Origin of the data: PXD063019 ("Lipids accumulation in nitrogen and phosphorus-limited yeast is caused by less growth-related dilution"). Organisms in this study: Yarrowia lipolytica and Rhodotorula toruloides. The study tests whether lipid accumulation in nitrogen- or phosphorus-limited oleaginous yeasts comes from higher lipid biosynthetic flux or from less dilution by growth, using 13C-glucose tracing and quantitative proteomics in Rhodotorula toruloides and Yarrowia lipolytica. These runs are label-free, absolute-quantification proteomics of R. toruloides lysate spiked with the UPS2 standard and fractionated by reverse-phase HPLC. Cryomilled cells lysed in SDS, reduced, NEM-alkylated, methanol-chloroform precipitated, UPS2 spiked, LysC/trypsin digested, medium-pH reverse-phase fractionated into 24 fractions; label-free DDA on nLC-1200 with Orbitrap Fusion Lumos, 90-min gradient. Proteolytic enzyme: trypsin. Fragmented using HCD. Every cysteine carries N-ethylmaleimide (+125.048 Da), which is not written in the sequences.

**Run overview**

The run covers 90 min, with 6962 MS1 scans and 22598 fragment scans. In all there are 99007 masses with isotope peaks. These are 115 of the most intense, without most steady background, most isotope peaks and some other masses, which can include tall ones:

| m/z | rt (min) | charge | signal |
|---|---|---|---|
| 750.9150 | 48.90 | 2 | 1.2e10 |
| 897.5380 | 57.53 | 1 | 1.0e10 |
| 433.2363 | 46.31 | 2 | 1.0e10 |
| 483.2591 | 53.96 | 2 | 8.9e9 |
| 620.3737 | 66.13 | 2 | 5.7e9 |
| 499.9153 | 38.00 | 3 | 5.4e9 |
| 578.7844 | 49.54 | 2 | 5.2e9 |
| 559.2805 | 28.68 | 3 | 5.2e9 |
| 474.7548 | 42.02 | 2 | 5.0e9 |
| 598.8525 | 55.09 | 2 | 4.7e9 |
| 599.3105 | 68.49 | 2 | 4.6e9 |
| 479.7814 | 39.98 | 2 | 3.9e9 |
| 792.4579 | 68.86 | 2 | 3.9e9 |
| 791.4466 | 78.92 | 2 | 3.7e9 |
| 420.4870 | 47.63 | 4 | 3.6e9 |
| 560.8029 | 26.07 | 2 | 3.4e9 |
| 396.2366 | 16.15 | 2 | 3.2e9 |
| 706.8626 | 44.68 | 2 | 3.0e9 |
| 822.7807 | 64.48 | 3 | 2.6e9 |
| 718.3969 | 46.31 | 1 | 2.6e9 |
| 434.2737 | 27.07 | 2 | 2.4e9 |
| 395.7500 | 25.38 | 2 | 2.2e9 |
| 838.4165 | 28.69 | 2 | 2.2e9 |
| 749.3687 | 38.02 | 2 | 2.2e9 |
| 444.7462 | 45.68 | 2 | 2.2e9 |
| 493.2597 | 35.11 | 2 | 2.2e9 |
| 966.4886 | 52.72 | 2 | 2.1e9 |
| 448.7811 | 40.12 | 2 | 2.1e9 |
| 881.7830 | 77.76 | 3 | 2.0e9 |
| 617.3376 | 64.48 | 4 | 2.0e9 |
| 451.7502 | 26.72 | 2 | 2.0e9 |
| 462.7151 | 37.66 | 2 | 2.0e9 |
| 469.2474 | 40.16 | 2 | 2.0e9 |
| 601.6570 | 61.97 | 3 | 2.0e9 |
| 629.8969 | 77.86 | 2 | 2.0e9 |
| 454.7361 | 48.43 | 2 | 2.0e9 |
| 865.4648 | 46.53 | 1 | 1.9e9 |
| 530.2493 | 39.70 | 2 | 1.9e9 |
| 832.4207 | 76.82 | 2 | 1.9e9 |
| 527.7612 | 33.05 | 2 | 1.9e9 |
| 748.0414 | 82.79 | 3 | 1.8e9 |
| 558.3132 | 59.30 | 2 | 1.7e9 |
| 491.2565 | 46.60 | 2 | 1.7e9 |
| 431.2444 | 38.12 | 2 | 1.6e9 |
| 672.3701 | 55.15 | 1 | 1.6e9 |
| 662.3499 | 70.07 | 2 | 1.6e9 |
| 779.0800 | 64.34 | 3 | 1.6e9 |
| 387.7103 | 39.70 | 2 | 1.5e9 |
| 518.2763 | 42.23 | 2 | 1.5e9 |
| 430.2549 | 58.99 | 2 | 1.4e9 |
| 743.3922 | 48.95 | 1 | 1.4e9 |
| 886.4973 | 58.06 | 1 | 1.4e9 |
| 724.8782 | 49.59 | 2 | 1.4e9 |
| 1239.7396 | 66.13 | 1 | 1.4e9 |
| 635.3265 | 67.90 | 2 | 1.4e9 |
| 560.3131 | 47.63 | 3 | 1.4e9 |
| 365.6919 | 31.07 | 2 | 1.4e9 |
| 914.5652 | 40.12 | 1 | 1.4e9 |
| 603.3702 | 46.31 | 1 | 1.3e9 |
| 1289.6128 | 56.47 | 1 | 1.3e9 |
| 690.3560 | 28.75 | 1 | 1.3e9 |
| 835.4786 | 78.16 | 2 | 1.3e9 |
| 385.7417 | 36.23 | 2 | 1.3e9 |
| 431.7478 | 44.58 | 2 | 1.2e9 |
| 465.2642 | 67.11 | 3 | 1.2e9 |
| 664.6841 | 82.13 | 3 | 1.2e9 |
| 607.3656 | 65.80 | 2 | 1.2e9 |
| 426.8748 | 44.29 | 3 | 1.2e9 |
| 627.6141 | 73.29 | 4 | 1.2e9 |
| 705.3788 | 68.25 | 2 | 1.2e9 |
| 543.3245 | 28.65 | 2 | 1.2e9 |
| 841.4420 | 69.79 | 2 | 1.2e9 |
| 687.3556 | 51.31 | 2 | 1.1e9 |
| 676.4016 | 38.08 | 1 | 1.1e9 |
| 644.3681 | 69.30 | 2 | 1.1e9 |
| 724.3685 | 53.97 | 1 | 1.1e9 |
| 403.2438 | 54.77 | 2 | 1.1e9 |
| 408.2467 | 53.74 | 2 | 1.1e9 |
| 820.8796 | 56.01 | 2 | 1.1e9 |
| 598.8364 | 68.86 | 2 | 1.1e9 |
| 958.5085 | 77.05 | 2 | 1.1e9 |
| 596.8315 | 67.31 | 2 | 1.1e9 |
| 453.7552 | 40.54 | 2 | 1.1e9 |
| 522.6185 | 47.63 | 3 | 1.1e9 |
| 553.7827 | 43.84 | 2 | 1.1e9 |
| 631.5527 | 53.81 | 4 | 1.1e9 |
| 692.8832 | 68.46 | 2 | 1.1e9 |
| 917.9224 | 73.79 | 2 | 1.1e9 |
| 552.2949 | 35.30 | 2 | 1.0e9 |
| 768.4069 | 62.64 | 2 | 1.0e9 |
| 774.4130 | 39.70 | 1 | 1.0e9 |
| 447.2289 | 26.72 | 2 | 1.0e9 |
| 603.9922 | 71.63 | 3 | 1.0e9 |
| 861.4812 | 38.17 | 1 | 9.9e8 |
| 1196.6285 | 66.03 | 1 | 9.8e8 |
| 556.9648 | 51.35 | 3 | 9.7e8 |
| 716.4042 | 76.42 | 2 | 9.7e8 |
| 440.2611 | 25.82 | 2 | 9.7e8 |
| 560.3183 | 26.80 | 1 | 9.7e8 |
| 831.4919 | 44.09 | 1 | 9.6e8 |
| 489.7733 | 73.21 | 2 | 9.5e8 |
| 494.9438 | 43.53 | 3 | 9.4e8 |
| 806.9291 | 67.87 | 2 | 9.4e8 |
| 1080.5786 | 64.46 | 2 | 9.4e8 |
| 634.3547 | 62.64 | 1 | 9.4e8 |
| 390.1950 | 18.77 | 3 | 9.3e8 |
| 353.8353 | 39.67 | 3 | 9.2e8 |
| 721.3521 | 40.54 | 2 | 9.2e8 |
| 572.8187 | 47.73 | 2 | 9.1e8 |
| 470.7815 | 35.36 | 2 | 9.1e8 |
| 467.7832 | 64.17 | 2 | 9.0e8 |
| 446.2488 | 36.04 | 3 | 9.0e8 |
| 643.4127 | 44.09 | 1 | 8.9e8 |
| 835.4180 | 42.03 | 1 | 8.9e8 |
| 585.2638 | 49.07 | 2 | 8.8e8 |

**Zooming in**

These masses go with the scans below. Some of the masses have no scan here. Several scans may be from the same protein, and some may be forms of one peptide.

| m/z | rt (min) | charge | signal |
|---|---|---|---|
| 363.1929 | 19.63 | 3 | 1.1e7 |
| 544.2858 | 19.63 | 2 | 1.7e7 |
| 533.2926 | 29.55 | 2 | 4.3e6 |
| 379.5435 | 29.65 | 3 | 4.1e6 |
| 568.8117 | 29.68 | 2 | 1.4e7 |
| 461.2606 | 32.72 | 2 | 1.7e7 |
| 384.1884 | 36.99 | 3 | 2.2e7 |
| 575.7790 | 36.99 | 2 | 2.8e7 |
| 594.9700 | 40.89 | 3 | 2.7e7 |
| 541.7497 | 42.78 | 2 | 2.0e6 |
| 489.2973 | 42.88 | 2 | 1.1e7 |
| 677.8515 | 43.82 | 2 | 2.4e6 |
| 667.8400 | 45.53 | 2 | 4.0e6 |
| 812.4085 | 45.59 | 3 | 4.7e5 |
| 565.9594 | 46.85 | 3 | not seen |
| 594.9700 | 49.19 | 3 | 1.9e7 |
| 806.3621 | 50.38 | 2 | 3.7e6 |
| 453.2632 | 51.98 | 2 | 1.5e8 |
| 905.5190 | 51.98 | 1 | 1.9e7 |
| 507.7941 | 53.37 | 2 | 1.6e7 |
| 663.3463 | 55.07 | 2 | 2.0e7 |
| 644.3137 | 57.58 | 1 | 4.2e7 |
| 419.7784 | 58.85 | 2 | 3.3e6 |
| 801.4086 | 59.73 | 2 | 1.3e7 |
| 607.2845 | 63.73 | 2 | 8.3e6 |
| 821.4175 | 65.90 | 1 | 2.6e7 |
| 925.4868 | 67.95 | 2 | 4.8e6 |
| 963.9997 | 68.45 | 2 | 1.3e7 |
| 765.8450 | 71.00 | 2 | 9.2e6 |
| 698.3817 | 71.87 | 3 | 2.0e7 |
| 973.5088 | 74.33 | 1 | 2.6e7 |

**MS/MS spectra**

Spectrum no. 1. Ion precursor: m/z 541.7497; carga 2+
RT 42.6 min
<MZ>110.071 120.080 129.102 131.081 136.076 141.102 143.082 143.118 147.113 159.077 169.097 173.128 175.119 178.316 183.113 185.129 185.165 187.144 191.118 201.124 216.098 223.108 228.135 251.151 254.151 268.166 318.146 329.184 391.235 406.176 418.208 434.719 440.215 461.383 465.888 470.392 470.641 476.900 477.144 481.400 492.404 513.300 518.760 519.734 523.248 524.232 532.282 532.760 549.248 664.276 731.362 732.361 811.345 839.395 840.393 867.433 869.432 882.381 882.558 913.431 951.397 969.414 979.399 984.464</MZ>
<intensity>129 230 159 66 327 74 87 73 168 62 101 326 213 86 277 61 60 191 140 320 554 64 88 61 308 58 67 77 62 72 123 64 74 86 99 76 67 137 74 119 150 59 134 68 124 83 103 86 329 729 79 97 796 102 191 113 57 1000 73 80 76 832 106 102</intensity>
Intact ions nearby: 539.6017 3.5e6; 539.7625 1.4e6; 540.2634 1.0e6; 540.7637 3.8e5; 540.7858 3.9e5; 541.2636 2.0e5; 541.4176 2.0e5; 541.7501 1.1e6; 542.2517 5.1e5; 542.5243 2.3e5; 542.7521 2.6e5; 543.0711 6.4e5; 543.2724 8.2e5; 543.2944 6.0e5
Sequence: LSAFDMQDR
Confidence in the match: confident, 99%
From: FGENESH: predicted gene_5.294 protein (FGENESH: predicted gene_5.294, A0A0K3CDB3)
Labelled peaks:
120.080  immonium F
131.081  int SA-CO
159.077  int SA
173.128  a2
175.119  y1
183.113  b2-H2O
201.124  b2
254.151  b3-H2O
406.176  y6^2
418.208  y3
549.248  y4
664.276  y5
811.345  y6
882.381  y7
951.397  y8-H2O
969.414  y8

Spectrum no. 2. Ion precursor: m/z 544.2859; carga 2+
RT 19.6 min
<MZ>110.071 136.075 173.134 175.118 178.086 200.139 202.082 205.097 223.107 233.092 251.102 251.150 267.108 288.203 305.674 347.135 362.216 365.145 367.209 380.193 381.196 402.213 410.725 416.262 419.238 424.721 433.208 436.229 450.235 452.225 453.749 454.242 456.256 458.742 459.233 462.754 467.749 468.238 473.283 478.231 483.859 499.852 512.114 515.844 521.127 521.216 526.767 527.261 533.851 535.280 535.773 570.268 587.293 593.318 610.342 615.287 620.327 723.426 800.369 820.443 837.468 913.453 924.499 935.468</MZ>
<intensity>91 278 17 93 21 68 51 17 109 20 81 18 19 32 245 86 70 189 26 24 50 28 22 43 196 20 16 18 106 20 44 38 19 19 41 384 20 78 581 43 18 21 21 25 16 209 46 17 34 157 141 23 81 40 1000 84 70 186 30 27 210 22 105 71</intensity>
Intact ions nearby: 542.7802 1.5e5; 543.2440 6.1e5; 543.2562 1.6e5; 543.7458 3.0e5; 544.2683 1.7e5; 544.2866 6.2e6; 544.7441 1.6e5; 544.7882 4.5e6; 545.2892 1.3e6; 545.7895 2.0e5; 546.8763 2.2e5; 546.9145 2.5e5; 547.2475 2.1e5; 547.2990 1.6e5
Sequence: YSNIHGQLR
Confidence in the match: confident, 99%
From: FGENESH: predicted gene_5.294 protein (FGENESH: predicted gene_5.294, A0A0K3CDB3)
Labelled peaks:
110.071  immonium H
136.075  immonium Y
175.118  y1
202.082  int SN
223.107  a2
233.092  b2-H2O
251.102  b2
251.150  int IH
288.203  y2
305.674  y5^2
347.135  b3-H2O
362.216  y6^2
365.145  b3
410.725  y7-NH3^2
416.262  y3
419.238  y7^2
436.229  int IHGQ
450.235  a4
452.225  int SNIH
453.749  y8-H2O^2
454.242  y8-NH3^2
456.256  y4-NH3
462.754  y8^2
473.283  y4
478.231  b4
535.280  precursor-H2O^2
535.773  precursor-NH3^2
587.293  a5
593.318  y5-NH3
610.342  y5
615.287  b5
723.426  y6
800.369  b7
820.443  y7-NH3
837.468  y7
913.453  b8
924.499  y8

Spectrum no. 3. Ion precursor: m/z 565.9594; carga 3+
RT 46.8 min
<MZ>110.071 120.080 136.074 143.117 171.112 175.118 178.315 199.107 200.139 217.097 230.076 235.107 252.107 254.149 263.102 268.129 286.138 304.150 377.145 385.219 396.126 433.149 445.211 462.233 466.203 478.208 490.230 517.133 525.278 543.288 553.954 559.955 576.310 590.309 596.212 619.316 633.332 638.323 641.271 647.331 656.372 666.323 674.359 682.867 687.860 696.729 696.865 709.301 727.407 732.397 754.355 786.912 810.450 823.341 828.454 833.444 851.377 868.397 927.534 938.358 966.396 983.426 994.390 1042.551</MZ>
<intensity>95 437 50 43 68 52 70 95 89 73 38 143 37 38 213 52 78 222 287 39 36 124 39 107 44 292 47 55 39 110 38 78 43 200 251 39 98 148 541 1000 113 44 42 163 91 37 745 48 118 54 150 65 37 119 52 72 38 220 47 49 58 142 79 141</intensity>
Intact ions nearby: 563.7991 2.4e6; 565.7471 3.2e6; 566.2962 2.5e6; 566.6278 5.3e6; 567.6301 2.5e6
Sequence: RLDGTLATVDHNVPTS
Confidence in the match: confident, 99%
From: 3-isopropylmalate dehydratase (RHTO0S_05e03884g, A0A061B0H7)
Labelled peaks:
110.071  immonium H
171.112  int PT-CO
199.107  int PT
252.107  int HN
286.138  y3-H2O
304.150  y3
385.219  b3
466.203  int VDHN
525.278  b5-H2O
543.288  b5
559.955  precursor-H2O^3
590.309  b11^2
638.323  b12-H2O^2
647.331  b12^2
656.372  b6
687.860  b13-H2O^2
696.865  b13^2
727.407  b7
786.912  b15-H2O^2
810.450  b8-H2O
828.454  b8
1042.551  b10

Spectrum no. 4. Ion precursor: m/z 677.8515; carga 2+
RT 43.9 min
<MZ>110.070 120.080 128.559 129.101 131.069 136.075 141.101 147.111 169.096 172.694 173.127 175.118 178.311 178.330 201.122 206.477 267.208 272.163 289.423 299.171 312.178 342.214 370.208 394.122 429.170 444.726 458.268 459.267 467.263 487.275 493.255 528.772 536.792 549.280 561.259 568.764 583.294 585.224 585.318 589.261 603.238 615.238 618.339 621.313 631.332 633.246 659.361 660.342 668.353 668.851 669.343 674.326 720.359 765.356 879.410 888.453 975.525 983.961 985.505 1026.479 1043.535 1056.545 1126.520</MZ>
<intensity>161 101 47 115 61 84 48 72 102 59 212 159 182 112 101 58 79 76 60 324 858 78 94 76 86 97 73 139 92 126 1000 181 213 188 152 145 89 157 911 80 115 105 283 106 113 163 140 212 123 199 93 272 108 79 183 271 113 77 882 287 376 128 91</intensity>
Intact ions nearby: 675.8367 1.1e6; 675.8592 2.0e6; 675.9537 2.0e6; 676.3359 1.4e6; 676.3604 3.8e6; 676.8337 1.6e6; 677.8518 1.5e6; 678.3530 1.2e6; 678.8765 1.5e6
Sequence: unidentified

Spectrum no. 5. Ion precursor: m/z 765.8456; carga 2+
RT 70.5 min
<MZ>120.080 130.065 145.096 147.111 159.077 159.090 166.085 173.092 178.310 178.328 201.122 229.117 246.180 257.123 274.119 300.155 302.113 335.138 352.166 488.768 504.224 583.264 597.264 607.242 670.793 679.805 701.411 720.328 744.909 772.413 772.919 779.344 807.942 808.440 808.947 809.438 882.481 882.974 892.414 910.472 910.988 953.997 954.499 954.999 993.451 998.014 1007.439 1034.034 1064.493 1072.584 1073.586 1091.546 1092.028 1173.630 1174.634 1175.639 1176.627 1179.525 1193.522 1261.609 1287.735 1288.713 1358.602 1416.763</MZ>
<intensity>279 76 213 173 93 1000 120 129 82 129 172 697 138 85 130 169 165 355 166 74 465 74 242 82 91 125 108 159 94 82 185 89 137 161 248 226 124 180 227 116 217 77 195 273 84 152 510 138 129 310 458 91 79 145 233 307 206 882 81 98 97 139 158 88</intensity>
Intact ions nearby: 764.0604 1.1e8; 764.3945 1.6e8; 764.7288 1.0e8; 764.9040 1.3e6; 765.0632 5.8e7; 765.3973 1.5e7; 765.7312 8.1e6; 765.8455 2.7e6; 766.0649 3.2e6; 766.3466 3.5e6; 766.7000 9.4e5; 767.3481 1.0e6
Sequence: TAPENHELTADWF
Confidence in the match: confident, 99%
From: Molybdopterin biosynthesis protein MoeA (Rt10032_c06g2693, A0A511KFG9)
Labelled peaks:
120.080  immonium F
145.096  a2
159.090  immonium W
166.085  y1
173.092  b2
352.166  y2
607.242  int PENHE
670.793  y11-H2O^2
679.805  y11^2
720.328  int PENHEL
779.344  b7
892.414  b8
993.451  b9
1064.493  b10
1179.525  b11
1358.602  y11

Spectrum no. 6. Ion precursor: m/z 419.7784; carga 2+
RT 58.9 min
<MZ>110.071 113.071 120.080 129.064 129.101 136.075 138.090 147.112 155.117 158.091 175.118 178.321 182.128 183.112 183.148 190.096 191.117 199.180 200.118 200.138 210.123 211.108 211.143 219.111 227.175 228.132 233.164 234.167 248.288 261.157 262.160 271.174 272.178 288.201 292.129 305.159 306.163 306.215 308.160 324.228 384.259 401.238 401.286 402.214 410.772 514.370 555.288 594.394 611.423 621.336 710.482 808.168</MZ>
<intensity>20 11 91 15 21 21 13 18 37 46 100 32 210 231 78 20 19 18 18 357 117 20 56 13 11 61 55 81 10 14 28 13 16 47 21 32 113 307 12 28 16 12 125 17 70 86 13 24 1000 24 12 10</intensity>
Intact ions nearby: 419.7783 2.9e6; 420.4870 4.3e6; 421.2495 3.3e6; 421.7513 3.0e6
Sequence: QVPLLLR
Confidence in the match: confident, 99%
From: Vacuolar assembling/sorting protein VPS16 (FGENESH: predicted gene_3.246, A0A0K3C891)
Labelled peaks:
158.091  y1-NH3
175.118  y1
183.148  int PL-CO
199.180  int LL-CO
200.138  a2
210.123  b2-H2O
211.108  b2-NH3
211.143  int PL
227.175  int LL
228.132  b2
271.174  y2-NH3
288.201  y2
306.215  y5^2
308.160  b3-NH3
324.228  int PLL
384.259  y3-NH3
401.286  y3
410.772  precursor-H2O^2
514.370  y4
594.394  y5-NH3
611.423  y5
710.482  y6

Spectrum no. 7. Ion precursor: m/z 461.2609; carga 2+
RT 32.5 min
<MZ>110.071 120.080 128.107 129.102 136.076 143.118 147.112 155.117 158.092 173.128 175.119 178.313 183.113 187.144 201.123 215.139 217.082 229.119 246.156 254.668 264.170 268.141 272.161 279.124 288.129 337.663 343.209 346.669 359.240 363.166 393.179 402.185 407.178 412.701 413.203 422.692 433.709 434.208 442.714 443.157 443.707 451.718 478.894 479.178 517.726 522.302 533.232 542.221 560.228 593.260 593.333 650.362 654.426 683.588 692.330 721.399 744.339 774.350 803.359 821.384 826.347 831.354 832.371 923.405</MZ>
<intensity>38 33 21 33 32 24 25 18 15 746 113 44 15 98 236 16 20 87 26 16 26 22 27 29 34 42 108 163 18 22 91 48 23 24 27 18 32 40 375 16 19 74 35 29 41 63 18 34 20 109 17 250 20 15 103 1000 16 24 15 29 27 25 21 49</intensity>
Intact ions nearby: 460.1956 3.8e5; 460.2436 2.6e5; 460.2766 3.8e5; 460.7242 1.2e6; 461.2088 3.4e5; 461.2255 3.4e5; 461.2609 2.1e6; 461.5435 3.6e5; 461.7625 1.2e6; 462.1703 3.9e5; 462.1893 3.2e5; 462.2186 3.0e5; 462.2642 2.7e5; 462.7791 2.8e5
Sequence: TVAGAYIAR
Confidence in the match: confident, 99%
From: a variant or close relative of Molybdopterin biosynthesis protein MoeA (Rt10032_c06g2693, A0A511KFG9)
Labelled peaks:
136.076  immonium Y
158.092  y1-NH3
173.128  a2
175.119  y1
183.113  b2-H2O
201.123  b2
246.156  y2
272.161  b3
359.240  y3
363.166  int AGAY
522.302  y4
650.362  y6
721.399  y7

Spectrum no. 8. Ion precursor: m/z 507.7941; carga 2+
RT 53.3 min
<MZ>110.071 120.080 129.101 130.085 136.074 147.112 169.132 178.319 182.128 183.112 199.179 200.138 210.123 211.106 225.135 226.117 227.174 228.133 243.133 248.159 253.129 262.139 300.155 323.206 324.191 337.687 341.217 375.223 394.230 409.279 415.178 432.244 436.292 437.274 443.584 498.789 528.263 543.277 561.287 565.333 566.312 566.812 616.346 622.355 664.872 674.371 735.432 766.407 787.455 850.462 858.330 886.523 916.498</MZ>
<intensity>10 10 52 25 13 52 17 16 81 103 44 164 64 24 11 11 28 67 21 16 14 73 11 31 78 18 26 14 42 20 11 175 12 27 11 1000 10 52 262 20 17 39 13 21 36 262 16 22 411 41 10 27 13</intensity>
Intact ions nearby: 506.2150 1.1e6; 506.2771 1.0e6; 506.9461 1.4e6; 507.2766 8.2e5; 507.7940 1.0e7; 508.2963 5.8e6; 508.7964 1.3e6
Sequence: QVLLEGLDK
Confidence in the match: confident, 99%
From: BY PROTMAP: gi|472586077|gb|EMS23619.1| aspartate aminotransferase [Rhodosporidium toruloides NP11] (FGENESH: predicted gene_1.151, A0A0K3C775)
Labelled peaks:
129.101  y1-H2O
130.085  y1-NH3
147.112  y1
199.179  int LL-CO
200.138  a2
210.123  b2-H2O
211.106  b2-NH3
227.174  int LL
228.133  b2
243.133  int LE
262.139  y2
300.155  int LEG
323.206  b3-H2O
324.191  b3-NH3
337.687  y6^2
341.217  b3
375.223  y3
394.230  y7^2
415.178  int EGLD
432.244  y4
436.292  b4-H2O
437.274  b4-NH3
498.789  precursor-H2O^2
543.277  y5-H2O
561.287  y5
565.333  b5-H2O
566.312  b5-NH3
622.355  b6-H2O
674.371  y6
735.432  b7-H2O
787.455  y7
850.462  b8-H2O
886.523  y8

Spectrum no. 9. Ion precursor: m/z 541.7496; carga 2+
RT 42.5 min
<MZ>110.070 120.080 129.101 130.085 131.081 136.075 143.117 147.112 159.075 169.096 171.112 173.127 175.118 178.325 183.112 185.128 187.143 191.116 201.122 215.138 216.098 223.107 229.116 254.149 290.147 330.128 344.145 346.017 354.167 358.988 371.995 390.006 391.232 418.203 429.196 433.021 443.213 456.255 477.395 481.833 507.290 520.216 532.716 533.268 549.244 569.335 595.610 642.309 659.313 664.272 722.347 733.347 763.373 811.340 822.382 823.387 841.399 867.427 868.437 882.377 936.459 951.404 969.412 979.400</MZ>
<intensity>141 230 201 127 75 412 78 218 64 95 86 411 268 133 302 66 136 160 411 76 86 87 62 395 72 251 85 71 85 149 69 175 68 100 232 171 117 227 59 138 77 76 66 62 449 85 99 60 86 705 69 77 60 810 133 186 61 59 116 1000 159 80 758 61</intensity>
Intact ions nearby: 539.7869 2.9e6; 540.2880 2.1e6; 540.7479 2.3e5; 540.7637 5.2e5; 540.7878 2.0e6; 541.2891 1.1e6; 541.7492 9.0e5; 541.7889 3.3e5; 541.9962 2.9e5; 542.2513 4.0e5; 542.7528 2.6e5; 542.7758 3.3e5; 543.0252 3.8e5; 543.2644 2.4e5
Same precursor as scan 1 and at about the same time. The peaks in common include that scan's b2, y1, y3, y4, y5, y6, y7 and y8.
Sequence: LSAFDMQDR
Confidence in the match: confident, 99%
From: FGENESH: predicted gene_5.294 protein (FGENESH: predicted gene_5.294, A0A0K3CDB3)
Labelled peaks:
120.080  immonium F
131.081  int SA-CO
159.075  int SA
173.127  a2
175.118  y1
183.112  b2-H2O
201.122  b2
254.149  b3-H2O
290.147  y2
418.203  y3
549.244  y4
664.272  y5
811.340  y6
882.377  y7
951.404  y8-H2O
969.412  y8

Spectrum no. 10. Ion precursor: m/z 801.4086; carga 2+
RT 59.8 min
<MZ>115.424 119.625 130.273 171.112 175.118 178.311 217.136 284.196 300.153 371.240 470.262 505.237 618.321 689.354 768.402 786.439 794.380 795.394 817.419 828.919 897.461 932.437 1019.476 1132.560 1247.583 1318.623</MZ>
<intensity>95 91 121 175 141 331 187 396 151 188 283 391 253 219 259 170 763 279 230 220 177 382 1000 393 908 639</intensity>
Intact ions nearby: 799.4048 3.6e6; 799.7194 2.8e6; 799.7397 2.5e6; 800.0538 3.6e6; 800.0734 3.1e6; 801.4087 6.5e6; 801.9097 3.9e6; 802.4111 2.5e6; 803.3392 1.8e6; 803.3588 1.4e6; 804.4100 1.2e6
Sequence: VAIADLSDQALENSR
Confidence in the match: confident, 99%
From: 3-hydroxyacyl-CoA dehydrogenase (FGENESH: predicted gene_15.129, A0A0K3CQL1)
Labelled peaks:
171.112  b2
175.118  y1
284.196  b3
300.153  int IAD
470.262  b5
505.237  y4
618.321  y5
689.354  y6
817.419  y7
932.437  y8
1019.476  y9
1132.560  y10
1247.583  y11
1318.623  y12

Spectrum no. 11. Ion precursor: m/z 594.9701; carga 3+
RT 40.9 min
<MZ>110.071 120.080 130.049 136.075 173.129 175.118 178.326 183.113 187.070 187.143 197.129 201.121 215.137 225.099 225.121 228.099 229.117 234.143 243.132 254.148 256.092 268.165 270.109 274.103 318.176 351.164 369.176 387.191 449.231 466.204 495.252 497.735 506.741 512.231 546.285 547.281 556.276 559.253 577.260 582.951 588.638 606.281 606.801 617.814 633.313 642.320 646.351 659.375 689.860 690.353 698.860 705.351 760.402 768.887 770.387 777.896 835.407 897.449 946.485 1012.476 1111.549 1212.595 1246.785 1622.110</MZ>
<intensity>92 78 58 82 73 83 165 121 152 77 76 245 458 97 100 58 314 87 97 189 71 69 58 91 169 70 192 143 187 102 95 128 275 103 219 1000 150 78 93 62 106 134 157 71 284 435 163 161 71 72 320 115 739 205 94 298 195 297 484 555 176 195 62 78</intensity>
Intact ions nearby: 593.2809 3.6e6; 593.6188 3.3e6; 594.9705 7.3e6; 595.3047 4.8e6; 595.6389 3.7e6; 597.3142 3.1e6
Sequence: LDGTLATVDHNVPTSSR
Confidence in the match: confident, 99%
From: 3-isopropylmalate dehydratase (RHTO0S_05e03884g, A0A061B0H7)
Labelled peaks:
110.071  immonium H
175.118  y1
187.143  int TL-CO
197.129  int VP
201.121  a2
215.137  int TL
229.117  b2
256.092  int DGT-H2O
274.103  int DGT
369.176  b4-H2O
387.191  b4
449.231  y8^2
466.204  int VDHN
497.735  y9-H2O^2
506.741  y9^2
547.281  y5
556.276  y10^2
606.801  y11^2
633.313  y12-H2O^2
642.320  y12^2
646.351  y6
689.860  y13-H2O^2
690.353  y13-NH3^2
698.860  y13^2
760.402  y7
768.887  y15-H2O^2
777.896  y15^2
835.407  y16^2
897.449  y8
1012.476  y9
1111.549  y10
1212.595  y11

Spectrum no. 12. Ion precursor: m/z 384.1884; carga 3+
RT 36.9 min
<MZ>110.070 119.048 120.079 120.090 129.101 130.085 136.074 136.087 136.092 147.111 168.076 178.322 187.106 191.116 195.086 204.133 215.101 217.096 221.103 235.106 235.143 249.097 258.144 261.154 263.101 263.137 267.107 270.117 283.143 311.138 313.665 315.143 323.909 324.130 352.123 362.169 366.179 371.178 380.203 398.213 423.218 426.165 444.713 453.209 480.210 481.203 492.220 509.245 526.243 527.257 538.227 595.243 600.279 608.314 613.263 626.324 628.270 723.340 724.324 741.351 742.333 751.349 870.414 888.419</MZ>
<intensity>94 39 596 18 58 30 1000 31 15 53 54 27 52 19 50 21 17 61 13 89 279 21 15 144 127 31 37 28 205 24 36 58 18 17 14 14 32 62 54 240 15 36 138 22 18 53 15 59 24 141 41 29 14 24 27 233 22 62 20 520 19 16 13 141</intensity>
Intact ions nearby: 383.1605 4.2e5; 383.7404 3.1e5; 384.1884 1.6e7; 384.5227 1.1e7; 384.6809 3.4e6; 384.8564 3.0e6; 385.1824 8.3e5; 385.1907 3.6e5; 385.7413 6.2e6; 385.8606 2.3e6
Sequence: VYFDVEHGGK
Confidence in the match: confident, 99%
From: Peptidyl-prolyl cis-trans isomerase (FGENESH: predicted gene_1.394, A0A0K3C6R4)
Labelled peaks:
110.070  immonium H
120.079  immonium F
129.101  y1-H2O
130.085  y1-NH3
136.074  immonium Y
147.111  y1
187.106  y2-NH3
195.086  int HG
204.133  y2
215.101  int DV
235.106  int FD-CO
235.143  a2
249.097  int EH-H2O
261.154  y3
263.101  int FD
263.137  b2
267.107  int EH
283.143  int YF-CO
311.138  int YF
313.665  y6^2
324.130  int EHG
362.169  y7-H2O^2
366.179  int VEH
371.178  y7^2
380.203  y4-H2O
398.213  y4
426.165  int YFD
444.713  y8^2
481.203  int DVEH
509.245  y5-H2O
526.243  y9^2
527.257  y5
608.314  y6-H2O
626.324  y6
723.340  y7-H2O
724.324  y7-NH3
741.351  y7
870.414  y8-H2O
888.419  y8

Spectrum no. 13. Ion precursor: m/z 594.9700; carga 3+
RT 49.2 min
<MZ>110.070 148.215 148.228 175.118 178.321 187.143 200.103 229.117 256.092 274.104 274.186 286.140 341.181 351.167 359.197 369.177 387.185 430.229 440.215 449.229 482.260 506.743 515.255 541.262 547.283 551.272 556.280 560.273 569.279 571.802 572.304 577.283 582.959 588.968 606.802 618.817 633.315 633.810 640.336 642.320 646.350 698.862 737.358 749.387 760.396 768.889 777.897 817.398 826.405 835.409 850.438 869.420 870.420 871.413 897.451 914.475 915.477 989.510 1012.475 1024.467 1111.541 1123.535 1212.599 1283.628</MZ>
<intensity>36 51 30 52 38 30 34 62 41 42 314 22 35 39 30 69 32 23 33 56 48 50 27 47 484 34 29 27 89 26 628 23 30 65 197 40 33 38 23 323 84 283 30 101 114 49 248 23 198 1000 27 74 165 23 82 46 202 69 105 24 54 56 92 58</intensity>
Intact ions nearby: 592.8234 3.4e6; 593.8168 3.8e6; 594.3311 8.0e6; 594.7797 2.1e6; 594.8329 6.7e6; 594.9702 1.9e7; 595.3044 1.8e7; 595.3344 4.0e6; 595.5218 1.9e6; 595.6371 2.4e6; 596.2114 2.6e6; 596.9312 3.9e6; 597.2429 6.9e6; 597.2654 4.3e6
Same precursor as scan 11, but 8 min later. Shared peaks include scan 11's y10, y10^2, y11, y11^2, y12^2, y13^2, y15^2 and y16^2.
Sequence: LDGTLATVDHNVPTSSR
Confidence in the match: confident, 99%
From: 3-isopropylmalate dehydratase (RHTO0S_05e03884g, A0A061B0H7)
Labelled peaks:
110.070  immonium H
175.118  y1
229.117  b2
256.092  int DGT-H2O
274.104  int DGT
286.140  b3
369.177  b4-H2O
387.185  b4
449.229  y8^2
482.260  b5-H2O
506.743  y9^2
547.283  y5
556.280  y10^2
560.273  b11-H2O^2
569.279  b11^2
588.968  precursor-H2O^3
606.802  y11^2
618.817  b12^2
633.315  y12-H2O^2
633.810  y12-NH3^2
642.320  y12^2
646.350  y6
698.862  y13^2
749.387  y14^2
760.396  y7
768.889  y15-H2O^2
777.897  y15^2
826.405  y16-H2O^2
835.409  y16^2
897.451  y8
1012.475  y9
1111.541  y10
1212.599  y11
1283.628  y12

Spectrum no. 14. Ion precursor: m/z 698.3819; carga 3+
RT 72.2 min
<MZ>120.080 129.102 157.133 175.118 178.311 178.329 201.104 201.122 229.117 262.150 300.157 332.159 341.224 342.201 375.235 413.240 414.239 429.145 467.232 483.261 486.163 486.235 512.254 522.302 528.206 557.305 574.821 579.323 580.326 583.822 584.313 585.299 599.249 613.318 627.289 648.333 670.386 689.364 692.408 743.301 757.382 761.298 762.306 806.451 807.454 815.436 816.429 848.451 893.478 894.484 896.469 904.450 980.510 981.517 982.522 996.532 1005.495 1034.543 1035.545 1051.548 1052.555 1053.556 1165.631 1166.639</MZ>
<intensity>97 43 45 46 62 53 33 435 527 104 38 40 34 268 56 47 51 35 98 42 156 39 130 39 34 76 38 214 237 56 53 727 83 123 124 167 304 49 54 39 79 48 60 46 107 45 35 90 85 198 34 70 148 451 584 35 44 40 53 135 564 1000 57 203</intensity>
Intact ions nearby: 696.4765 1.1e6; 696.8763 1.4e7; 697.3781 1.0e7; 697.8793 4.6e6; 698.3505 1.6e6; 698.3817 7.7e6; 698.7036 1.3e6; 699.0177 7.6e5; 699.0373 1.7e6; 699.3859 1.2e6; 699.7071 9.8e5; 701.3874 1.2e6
Sequence: no confident match
Several fragments fit a peptide of similar m/z: DLIASSNIGFISR [z=2] - y1 175.118, b2 229.117, y2 262.150, b3 342.201, y3 375.235, b4 413.240, y4 522.302, y5 579.323, y6 692.408, y7 806.451, y8 893.478, y9 980.510, y10 1051.548

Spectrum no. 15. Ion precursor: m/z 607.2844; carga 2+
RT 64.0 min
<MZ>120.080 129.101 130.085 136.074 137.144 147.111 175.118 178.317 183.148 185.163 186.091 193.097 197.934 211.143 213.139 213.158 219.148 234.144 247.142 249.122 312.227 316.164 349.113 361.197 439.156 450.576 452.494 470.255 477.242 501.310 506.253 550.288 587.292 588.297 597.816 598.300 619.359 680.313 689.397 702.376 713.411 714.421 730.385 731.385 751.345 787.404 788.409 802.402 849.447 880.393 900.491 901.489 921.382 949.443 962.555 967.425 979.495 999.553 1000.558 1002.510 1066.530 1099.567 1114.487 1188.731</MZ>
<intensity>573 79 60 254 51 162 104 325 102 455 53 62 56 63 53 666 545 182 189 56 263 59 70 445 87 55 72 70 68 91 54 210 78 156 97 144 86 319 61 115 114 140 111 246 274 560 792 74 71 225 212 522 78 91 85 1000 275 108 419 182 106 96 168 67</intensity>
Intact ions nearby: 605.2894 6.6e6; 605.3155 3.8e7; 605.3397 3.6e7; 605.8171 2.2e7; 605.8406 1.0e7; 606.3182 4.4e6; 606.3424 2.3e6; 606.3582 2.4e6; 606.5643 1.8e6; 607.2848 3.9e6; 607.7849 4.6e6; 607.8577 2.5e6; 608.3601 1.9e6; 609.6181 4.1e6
Sequence: VFSEAGFDWR
Confidence in the match: confident, 99%
From: 3-isopropylmalate dehydratase (RHTO0S_05e03884g, A0A061B0H7)
Labelled peaks:
120.080  immonium F
175.118  y1
219.148  a2
247.142  b2
316.164  b3-H2O
361.197  y2
680.313  y5
751.345  y6
880.393  y7
967.425  y8
1114.487  y9

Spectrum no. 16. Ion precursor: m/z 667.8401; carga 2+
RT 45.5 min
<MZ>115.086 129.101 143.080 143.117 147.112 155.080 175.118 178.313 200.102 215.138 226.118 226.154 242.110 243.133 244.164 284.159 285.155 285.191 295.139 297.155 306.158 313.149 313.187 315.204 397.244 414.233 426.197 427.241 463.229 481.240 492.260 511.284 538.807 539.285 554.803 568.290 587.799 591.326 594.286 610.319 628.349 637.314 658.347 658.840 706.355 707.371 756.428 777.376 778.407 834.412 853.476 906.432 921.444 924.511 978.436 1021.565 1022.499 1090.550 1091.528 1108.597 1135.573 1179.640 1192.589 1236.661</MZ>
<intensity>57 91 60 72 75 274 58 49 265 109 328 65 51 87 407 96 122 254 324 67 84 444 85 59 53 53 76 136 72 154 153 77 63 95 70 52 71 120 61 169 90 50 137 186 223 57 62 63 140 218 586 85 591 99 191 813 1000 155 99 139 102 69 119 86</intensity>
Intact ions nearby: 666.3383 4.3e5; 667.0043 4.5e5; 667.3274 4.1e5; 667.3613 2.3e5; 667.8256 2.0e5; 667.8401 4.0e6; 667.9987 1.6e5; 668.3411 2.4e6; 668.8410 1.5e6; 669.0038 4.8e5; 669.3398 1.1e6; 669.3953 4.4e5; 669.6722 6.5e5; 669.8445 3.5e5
Sequence: AAGLTSQDVSVMR
Confidence in the match: confident, 99%
From: FY-rich domain containing protein (Rt10032_c05g2489, A0A511KDU3)
Labelled peaks:
115.086  a2
143.080  b2
175.118  y1
200.102  b3
285.191  a4
306.158  y2
313.187  b4
414.233  b5
492.260  y4
568.290  y10^2
587.799  y11-H2O^2
591.326  y5
658.840  precursor-H2O^2
706.355  y6
834.412  y7
921.444  y8
1022.499  y9
1135.573  y10
1192.589  y11

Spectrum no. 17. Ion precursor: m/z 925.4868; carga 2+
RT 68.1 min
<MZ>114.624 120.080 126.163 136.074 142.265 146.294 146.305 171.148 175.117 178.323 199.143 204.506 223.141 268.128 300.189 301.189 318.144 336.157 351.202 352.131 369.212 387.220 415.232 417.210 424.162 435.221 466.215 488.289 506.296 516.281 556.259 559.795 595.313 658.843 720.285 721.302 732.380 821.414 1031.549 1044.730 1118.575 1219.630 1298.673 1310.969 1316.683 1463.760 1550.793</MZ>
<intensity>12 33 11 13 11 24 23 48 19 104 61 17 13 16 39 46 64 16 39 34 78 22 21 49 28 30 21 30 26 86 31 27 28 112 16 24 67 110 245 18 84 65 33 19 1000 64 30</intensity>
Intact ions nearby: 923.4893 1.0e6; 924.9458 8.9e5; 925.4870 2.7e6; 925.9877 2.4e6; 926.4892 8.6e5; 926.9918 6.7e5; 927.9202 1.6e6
Sequence: VVTSFPTSPLPEGTVYR
Confidence in the match: confident, 99%
From: Molybdopterin biosynthesis protein MoeA (Rt10032_c06g2693, A0A511KFG9)
Labelled peaks:
120.080  immonium F
136.074  immonium Y
171.148  a2
175.117  y1
199.143  b2
300.189  b3
369.212  b4-H2O
387.220  b4
435.221  int VTSF
516.281  y9^2
559.795  y10^2
595.313  y5
658.843  y12^2
732.380  b7
821.414  y7
1031.549  y9
1118.575  y10
1219.630  y11
1298.673  y12-H2O
1316.683  y12
1463.760  y13
1550.793  y14

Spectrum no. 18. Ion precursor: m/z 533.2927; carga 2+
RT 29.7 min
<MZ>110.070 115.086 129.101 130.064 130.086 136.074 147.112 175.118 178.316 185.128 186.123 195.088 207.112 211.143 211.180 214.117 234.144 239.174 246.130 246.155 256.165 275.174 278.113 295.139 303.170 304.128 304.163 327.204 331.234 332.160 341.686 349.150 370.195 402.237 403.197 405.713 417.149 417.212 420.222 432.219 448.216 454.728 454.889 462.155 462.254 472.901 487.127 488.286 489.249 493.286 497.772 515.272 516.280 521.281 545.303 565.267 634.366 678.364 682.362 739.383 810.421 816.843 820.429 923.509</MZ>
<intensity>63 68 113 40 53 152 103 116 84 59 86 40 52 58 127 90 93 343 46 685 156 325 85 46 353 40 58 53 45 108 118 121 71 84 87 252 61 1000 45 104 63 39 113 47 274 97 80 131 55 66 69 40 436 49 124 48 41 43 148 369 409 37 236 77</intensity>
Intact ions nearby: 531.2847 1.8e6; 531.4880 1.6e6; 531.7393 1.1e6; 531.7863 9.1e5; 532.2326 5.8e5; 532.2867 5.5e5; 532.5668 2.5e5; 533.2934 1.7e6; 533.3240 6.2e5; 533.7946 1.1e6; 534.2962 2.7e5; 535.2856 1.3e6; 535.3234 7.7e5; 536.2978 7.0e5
Sequence: AAIAGHLADAR
Confidence in the match: confident, 99%
From: 3-isopropylmalate dehydratase (RHTO0S_05e03884g, A0A061B0H7)
Labelled peaks:
110.070  immonium H
115.086  a2
175.118  y1
246.155  y2
256.165  b3
327.204  b4
341.686  y6^2
370.195  y7^2
405.713  y8^2
432.219  y4
462.254  y9^2
493.286  a6
497.772  y10^2
521.281  b6
545.303  y5
634.366  b7
682.362  y6
739.383  y7
810.421  y8
820.429  b9
923.509  y9

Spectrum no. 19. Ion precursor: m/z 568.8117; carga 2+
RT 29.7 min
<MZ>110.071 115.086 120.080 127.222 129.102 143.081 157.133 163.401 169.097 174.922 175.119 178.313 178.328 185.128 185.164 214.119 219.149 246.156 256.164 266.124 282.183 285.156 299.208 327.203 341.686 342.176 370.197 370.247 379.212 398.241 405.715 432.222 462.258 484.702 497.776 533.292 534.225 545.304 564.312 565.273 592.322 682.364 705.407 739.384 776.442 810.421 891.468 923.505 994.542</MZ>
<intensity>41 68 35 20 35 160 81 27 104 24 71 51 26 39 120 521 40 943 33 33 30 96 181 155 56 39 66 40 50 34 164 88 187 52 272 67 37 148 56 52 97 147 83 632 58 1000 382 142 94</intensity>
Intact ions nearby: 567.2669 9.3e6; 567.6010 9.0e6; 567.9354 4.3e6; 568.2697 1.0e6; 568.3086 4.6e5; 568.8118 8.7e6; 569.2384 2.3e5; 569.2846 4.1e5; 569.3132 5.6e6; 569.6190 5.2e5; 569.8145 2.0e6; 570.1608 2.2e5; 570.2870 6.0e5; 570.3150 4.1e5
Against scan 18, this peptide measures about 71.04 Da heavier. Shared peaks include that scan's y6^2, y7, y7^2, y8, y8^2, y9, y9^2 and y10^2. Shifted by that mass: that scan's b3 to 327.203 (b4 here), b4 to 398.241 (b5 here), b6 to 592.322 (b7 here), b7 to 705.407 (b8 here), b9 to 891.468 (b10 here).
Sequence: AAAIAGHLADAR
Confidence in the match: confident, 99%
From: 3-isopropylmalate dehydratase (RHTO0S_05e03884g, A0A061B0H7)
Labelled peaks:
110.071  immonium H
115.086  a2
143.081  b2
157.133  int AI-CO
175.119  y1
185.128  int AI
214.119  b3
246.156  y2
256.164  int AAI
266.124  int AGH
299.208  a4
327.203  b4
341.686  y6^2
370.197  y7^2
370.247  a5
379.212  int IAGH
398.241  b5
405.715  y8^2
432.222  y4
462.258  y9^2
497.776  y10^2
533.292  y11^2
545.304  y5
592.322  b7
682.364  y6
705.407  b8
739.384  y7
776.442  b9
810.421  y8
891.468  b10
923.505  y9
994.542  y10

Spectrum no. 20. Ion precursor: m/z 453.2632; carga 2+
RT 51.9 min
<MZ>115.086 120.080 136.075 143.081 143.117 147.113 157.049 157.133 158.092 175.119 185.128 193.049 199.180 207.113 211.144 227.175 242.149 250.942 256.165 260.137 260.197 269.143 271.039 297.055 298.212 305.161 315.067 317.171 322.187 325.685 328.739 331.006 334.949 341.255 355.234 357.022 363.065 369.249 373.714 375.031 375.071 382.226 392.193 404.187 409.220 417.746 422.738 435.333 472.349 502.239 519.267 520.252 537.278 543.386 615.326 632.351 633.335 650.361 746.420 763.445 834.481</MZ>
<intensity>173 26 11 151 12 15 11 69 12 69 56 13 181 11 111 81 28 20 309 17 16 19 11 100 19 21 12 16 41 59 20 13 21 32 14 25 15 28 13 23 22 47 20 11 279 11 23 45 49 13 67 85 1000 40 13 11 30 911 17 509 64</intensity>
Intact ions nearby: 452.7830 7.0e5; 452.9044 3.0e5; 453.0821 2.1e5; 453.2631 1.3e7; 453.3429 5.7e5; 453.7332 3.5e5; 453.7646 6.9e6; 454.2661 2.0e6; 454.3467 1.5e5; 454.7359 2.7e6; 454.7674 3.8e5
Sequence: AALLQSFR
Confidence in the match: confident, 99%
From: Molybdopterin biosynthesis protein MoeA (Rt10032_c06g2693, A0A511KFG9)
Labelled peaks:
115.086  a2
120.080  immonium F
143.081  b2
157.133  int AL-CO
158.092  y1-NH3
175.119  y1
185.128  int AL
199.180  int LL-CO
227.175  int LL
242.149  int LQ
256.165  b3
260.137  y4-H2O^2
269.143  y4^2
298.212  int ALL
305.161  y2-NH3
317.171  y5-NH3^2
322.187  y2
325.685  y5^2
341.255  a4
355.234  int LLQ
369.249  b4
373.714  y6-NH3^2
382.226  y6^2
392.193  y3-NH3
409.220  y3
417.746  y7^2
519.267  y4-H2O
520.252  y4-NH3
537.278  y4
632.351  y5-H2O
633.335  y5-NH3
650.361  y5
746.420  y6-NH3
763.445  y6
834.481  y7

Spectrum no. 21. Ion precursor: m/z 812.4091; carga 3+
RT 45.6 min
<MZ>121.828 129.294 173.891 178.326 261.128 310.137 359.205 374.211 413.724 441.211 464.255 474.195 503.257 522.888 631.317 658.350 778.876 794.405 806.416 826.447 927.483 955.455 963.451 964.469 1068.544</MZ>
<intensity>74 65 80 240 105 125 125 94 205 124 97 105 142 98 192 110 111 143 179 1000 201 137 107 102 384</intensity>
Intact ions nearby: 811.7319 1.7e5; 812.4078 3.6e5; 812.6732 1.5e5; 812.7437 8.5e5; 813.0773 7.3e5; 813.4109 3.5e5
Sequence: TASTESLHQLPSGAQTPAAEVPSR
Confidence in the match: probable, 90%
From: Glycerol-3-phosphate dehydrogenase [NAD(+)] (FGENESH: predicted gene_6.87, A0A0K3CC60)
Labelled peaks:
359.205  y3
413.724  y8^2
441.211  int PSGAQ
464.255  y9^2
658.350  y6
806.416  precursor-H2O^3
826.447  y8
927.483  y9
955.455  b9
1068.544  b10

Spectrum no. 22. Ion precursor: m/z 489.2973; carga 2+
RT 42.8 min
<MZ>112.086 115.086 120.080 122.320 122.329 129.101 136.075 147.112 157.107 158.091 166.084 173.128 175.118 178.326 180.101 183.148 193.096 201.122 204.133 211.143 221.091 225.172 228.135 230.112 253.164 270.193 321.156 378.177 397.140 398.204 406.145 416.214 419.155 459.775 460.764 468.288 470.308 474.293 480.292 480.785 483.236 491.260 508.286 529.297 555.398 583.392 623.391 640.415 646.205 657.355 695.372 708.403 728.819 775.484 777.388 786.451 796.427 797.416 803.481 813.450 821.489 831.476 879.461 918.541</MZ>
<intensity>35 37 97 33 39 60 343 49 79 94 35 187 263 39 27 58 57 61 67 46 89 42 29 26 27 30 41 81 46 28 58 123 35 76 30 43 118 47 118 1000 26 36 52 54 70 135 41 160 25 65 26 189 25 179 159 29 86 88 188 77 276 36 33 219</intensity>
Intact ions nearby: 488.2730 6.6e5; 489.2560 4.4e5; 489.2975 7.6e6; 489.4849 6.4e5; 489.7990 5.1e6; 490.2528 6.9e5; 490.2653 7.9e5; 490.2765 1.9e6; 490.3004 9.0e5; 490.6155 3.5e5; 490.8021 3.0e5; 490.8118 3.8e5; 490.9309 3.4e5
Sequence: RLSIIGYR
Confidence in the match: confident, 99%
From: Trafficking protein particle complex subunit (RHTO0S_10e03334g, A0A061BD90)
Labelled peaks:
112.086  immonium R-NH3
136.075  immonium Y
157.107  y1-H2O
158.091  y1-NH3
173.128  int LS-CO
175.118  y1
193.096  int GY-CO
201.122  int LS
221.091  int GY
253.164  b2-NH3
270.193  b2
321.156  y2-NH3
378.177  y3-NH3
470.308  b4
480.292  precursor-H2O^2
480.785  precursor-NH3^2
491.260  y4-NH3
508.286  y4
555.398  a5
583.392  b5
623.391  b6-NH3
640.415  b6
708.403  y6
775.484  a7
786.451  b7-NH3
803.481  b7
821.489  y7

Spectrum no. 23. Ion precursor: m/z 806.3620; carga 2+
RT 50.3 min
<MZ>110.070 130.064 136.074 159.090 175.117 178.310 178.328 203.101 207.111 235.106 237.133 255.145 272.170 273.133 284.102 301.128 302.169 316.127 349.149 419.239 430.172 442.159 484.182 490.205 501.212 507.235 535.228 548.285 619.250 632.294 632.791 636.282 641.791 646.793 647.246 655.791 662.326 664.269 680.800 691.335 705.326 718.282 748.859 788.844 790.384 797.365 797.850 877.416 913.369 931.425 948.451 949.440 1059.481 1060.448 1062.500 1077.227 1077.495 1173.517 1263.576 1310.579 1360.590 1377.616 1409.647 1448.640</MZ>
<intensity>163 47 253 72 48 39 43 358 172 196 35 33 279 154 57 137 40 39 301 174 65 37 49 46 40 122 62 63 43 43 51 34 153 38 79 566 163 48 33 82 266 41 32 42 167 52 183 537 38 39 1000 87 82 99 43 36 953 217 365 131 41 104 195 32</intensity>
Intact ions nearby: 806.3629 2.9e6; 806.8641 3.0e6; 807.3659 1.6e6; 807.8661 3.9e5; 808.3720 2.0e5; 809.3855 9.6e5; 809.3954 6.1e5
Sequence: YANWEASQNEFPR
Confidence in the match: confident, 99%
From: BY PROTMAP: gi|472583240|gb|EMS20883.1| pre-mRNA-splicing factor CLF1 [Rhodosporidium toruloides NP11] gi|647401787|emb|CDR48142.1| RHTO0S16e02168g1_1 [Rhodosporidium toruloides] (FGENESH: predicted gene_2.240, A0A0K3C9K1)
Labelled peaks:
136.074  immonium Y
159.090  immonium W
175.117  y1
207.111  a2
235.106  b2
255.145  y2-NH3
272.170  y2
273.133  int NW-CO
301.128  int NW
316.127  int WE
349.149  b3
419.239  y3
430.172  int NWE
501.212  int ANWE
507.235  a4
535.228  b4
548.285  y4
632.294  y10^2
632.791  y10^2 M+1
647.246  b5-NH3
662.326  y5
664.269  b5
680.800  y11-NH3^2
718.282  b6-NH3
790.384  y6
797.365  precursor-H2O^2
797.850  precursor-NH3^2
877.416  y7
931.425  y8-NH3
948.451  y8
1059.481  y9-H2O
1077.495  y9
1263.576  y10
1360.590  y11-NH3
1377.616  y11
1448.640  y12

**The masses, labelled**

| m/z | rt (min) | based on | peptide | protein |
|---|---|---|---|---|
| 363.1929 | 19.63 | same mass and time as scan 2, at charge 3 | YSNIHGQLR | FGENESH: predicted gene_5.294 protein (A0A0K3CDB3) |
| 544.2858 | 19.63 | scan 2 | YSNIHGQLR | FGENESH: predicted gene_5.294 protein (A0A0K3CDB3) |
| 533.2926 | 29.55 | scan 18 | AAIAGHLADAR | 3-isopropylmalate dehydratase (A0A061B0H7) |
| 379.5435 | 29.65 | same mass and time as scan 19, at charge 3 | AAAIAGHLADAR | 3-isopropylmalate dehydratase (A0A061B0H7) |
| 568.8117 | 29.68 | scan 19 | AAAIAGHLADAR | 3-isopropylmalate dehydratase (A0A061B0H7) |
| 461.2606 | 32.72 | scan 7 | TVAGAYIAR | a variant or close relative of Molybdopterin biosynthesis protein MoeA (A0A511KFG9) |
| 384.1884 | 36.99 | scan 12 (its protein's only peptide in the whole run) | VYFDVEHGGK | Peptidyl-prolyl cis-trans isomerase (A0A0K3C6R4) (rests on one peptide) |
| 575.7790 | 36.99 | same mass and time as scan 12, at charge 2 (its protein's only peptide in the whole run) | VYFDVEHGGK | Peptidyl-prolyl cis-trans isomerase (A0A0K3C6R4) (rests on one peptide) |
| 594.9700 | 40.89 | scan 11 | LDGTLATVDHNVPTSSR | 3-isopropylmalate dehydratase (A0A061B0H7) |
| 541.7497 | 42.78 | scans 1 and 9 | LSAFDMQDR | FGENESH: predicted gene_5.294 protein (A0A0K3CDB3) |
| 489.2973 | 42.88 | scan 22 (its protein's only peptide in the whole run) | RLSIIGYR | Trafficking protein particle complex subunit (A0A061BD90) (rests on one peptide) |
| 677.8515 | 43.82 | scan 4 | unlabelled | - |
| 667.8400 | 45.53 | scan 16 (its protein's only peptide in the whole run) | AAGLTSQDVSVMR | FY-rich domain containing protein (A0A511KDU3) (rests on one peptide) |
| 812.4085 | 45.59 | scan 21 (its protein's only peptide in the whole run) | TASTESLHQLPSGAQTPAAEVPSR | Glycerol-3-phosphate dehydrogenase [NAD(+)] (A0A0K3CC60) (rests on one peptide) |
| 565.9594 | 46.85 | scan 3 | RLDGTLATVDHNVPTS | 3-isopropylmalate dehydratase (A0A061B0H7) |
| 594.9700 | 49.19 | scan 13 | LDGTLATVDHNVPTSSR | 3-isopropylmalate dehydratase (A0A061B0H7) |
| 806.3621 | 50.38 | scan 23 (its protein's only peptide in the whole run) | YANWEASQNEFPR | BY PROTMAP: gi|472583240|gb|EMS20883.1| pre-mRNA-splicing factor CLF1 [Rhodosporidium toruloides NP11] gi|647401787|emb|CDR48142.1| RHTO0S16e02168g1_1 [Rhodosporidium toruloides] (A0A0K3C9K1) (rests on one peptide) |
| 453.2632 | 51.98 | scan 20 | AALLQSFR | Molybdopterin biosynthesis protein MoeA (A0A511KFG9) |
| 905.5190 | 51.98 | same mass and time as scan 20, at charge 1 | AALLQSFR | Molybdopterin biosynthesis protein MoeA (A0A511KFG9) |
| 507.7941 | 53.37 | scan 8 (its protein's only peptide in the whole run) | QVLLEGLDK | BY PROTMAP: gi|472586077|gb|EMS23619.1| aspartate aminotransferase [Rhodosporidium toruloides NP11] (A0A0K3C775) (rests on one peptide) |
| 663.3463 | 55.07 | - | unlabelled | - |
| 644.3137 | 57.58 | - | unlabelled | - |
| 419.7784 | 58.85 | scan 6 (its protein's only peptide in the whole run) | QVPLLLR | Vacuolar assembling/sorting protein VPS16 (A0A0K3C891) (rests on one peptide) |
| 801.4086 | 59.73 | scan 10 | VAIADLSDQALENSR | 3-hydroxyacyl-CoA dehydrogenase (A0A0K3CQL1) |
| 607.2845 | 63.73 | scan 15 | VFSEAGFDWR | 3-isopropylmalate dehydratase (A0A061B0H7) |
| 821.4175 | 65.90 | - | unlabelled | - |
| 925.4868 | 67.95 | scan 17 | VVTSFPTSPLPEGTVYR | Molybdopterin biosynthesis protein MoeA (A0A511KFG9) |
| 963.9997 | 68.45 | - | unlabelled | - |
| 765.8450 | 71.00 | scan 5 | TAPENHELTADWF | Molybdopterin biosynthesis protein MoeA (A0A511KFG9) |
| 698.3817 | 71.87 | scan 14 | unlabelled | - |
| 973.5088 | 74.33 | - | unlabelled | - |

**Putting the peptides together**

- Scans 1, 2 and 9: 2 peptides of FGENESH: predicted gene_5.294 protein (FGENESH: predicted gene_5.294, A0A0K3CDB3). These scans cover residues 535-543 and 830-838 of its 993 residues.
- Scans 3, 11, 13, 15, 18 and 19: 5 peptides of 3-isopropylmalate dehydratase (RHTO0S_05e03884g, A0A061B0H7). These scans cover residues 55-72, 402-411 and 460-471 of its 751 residues.
- Scans 5, 7, 17 and 20: 4 peptides of Molybdopterin biosynthesis protein MoeA (Rt10032_c06g2693, A0A511KFG9) or of its close relatives.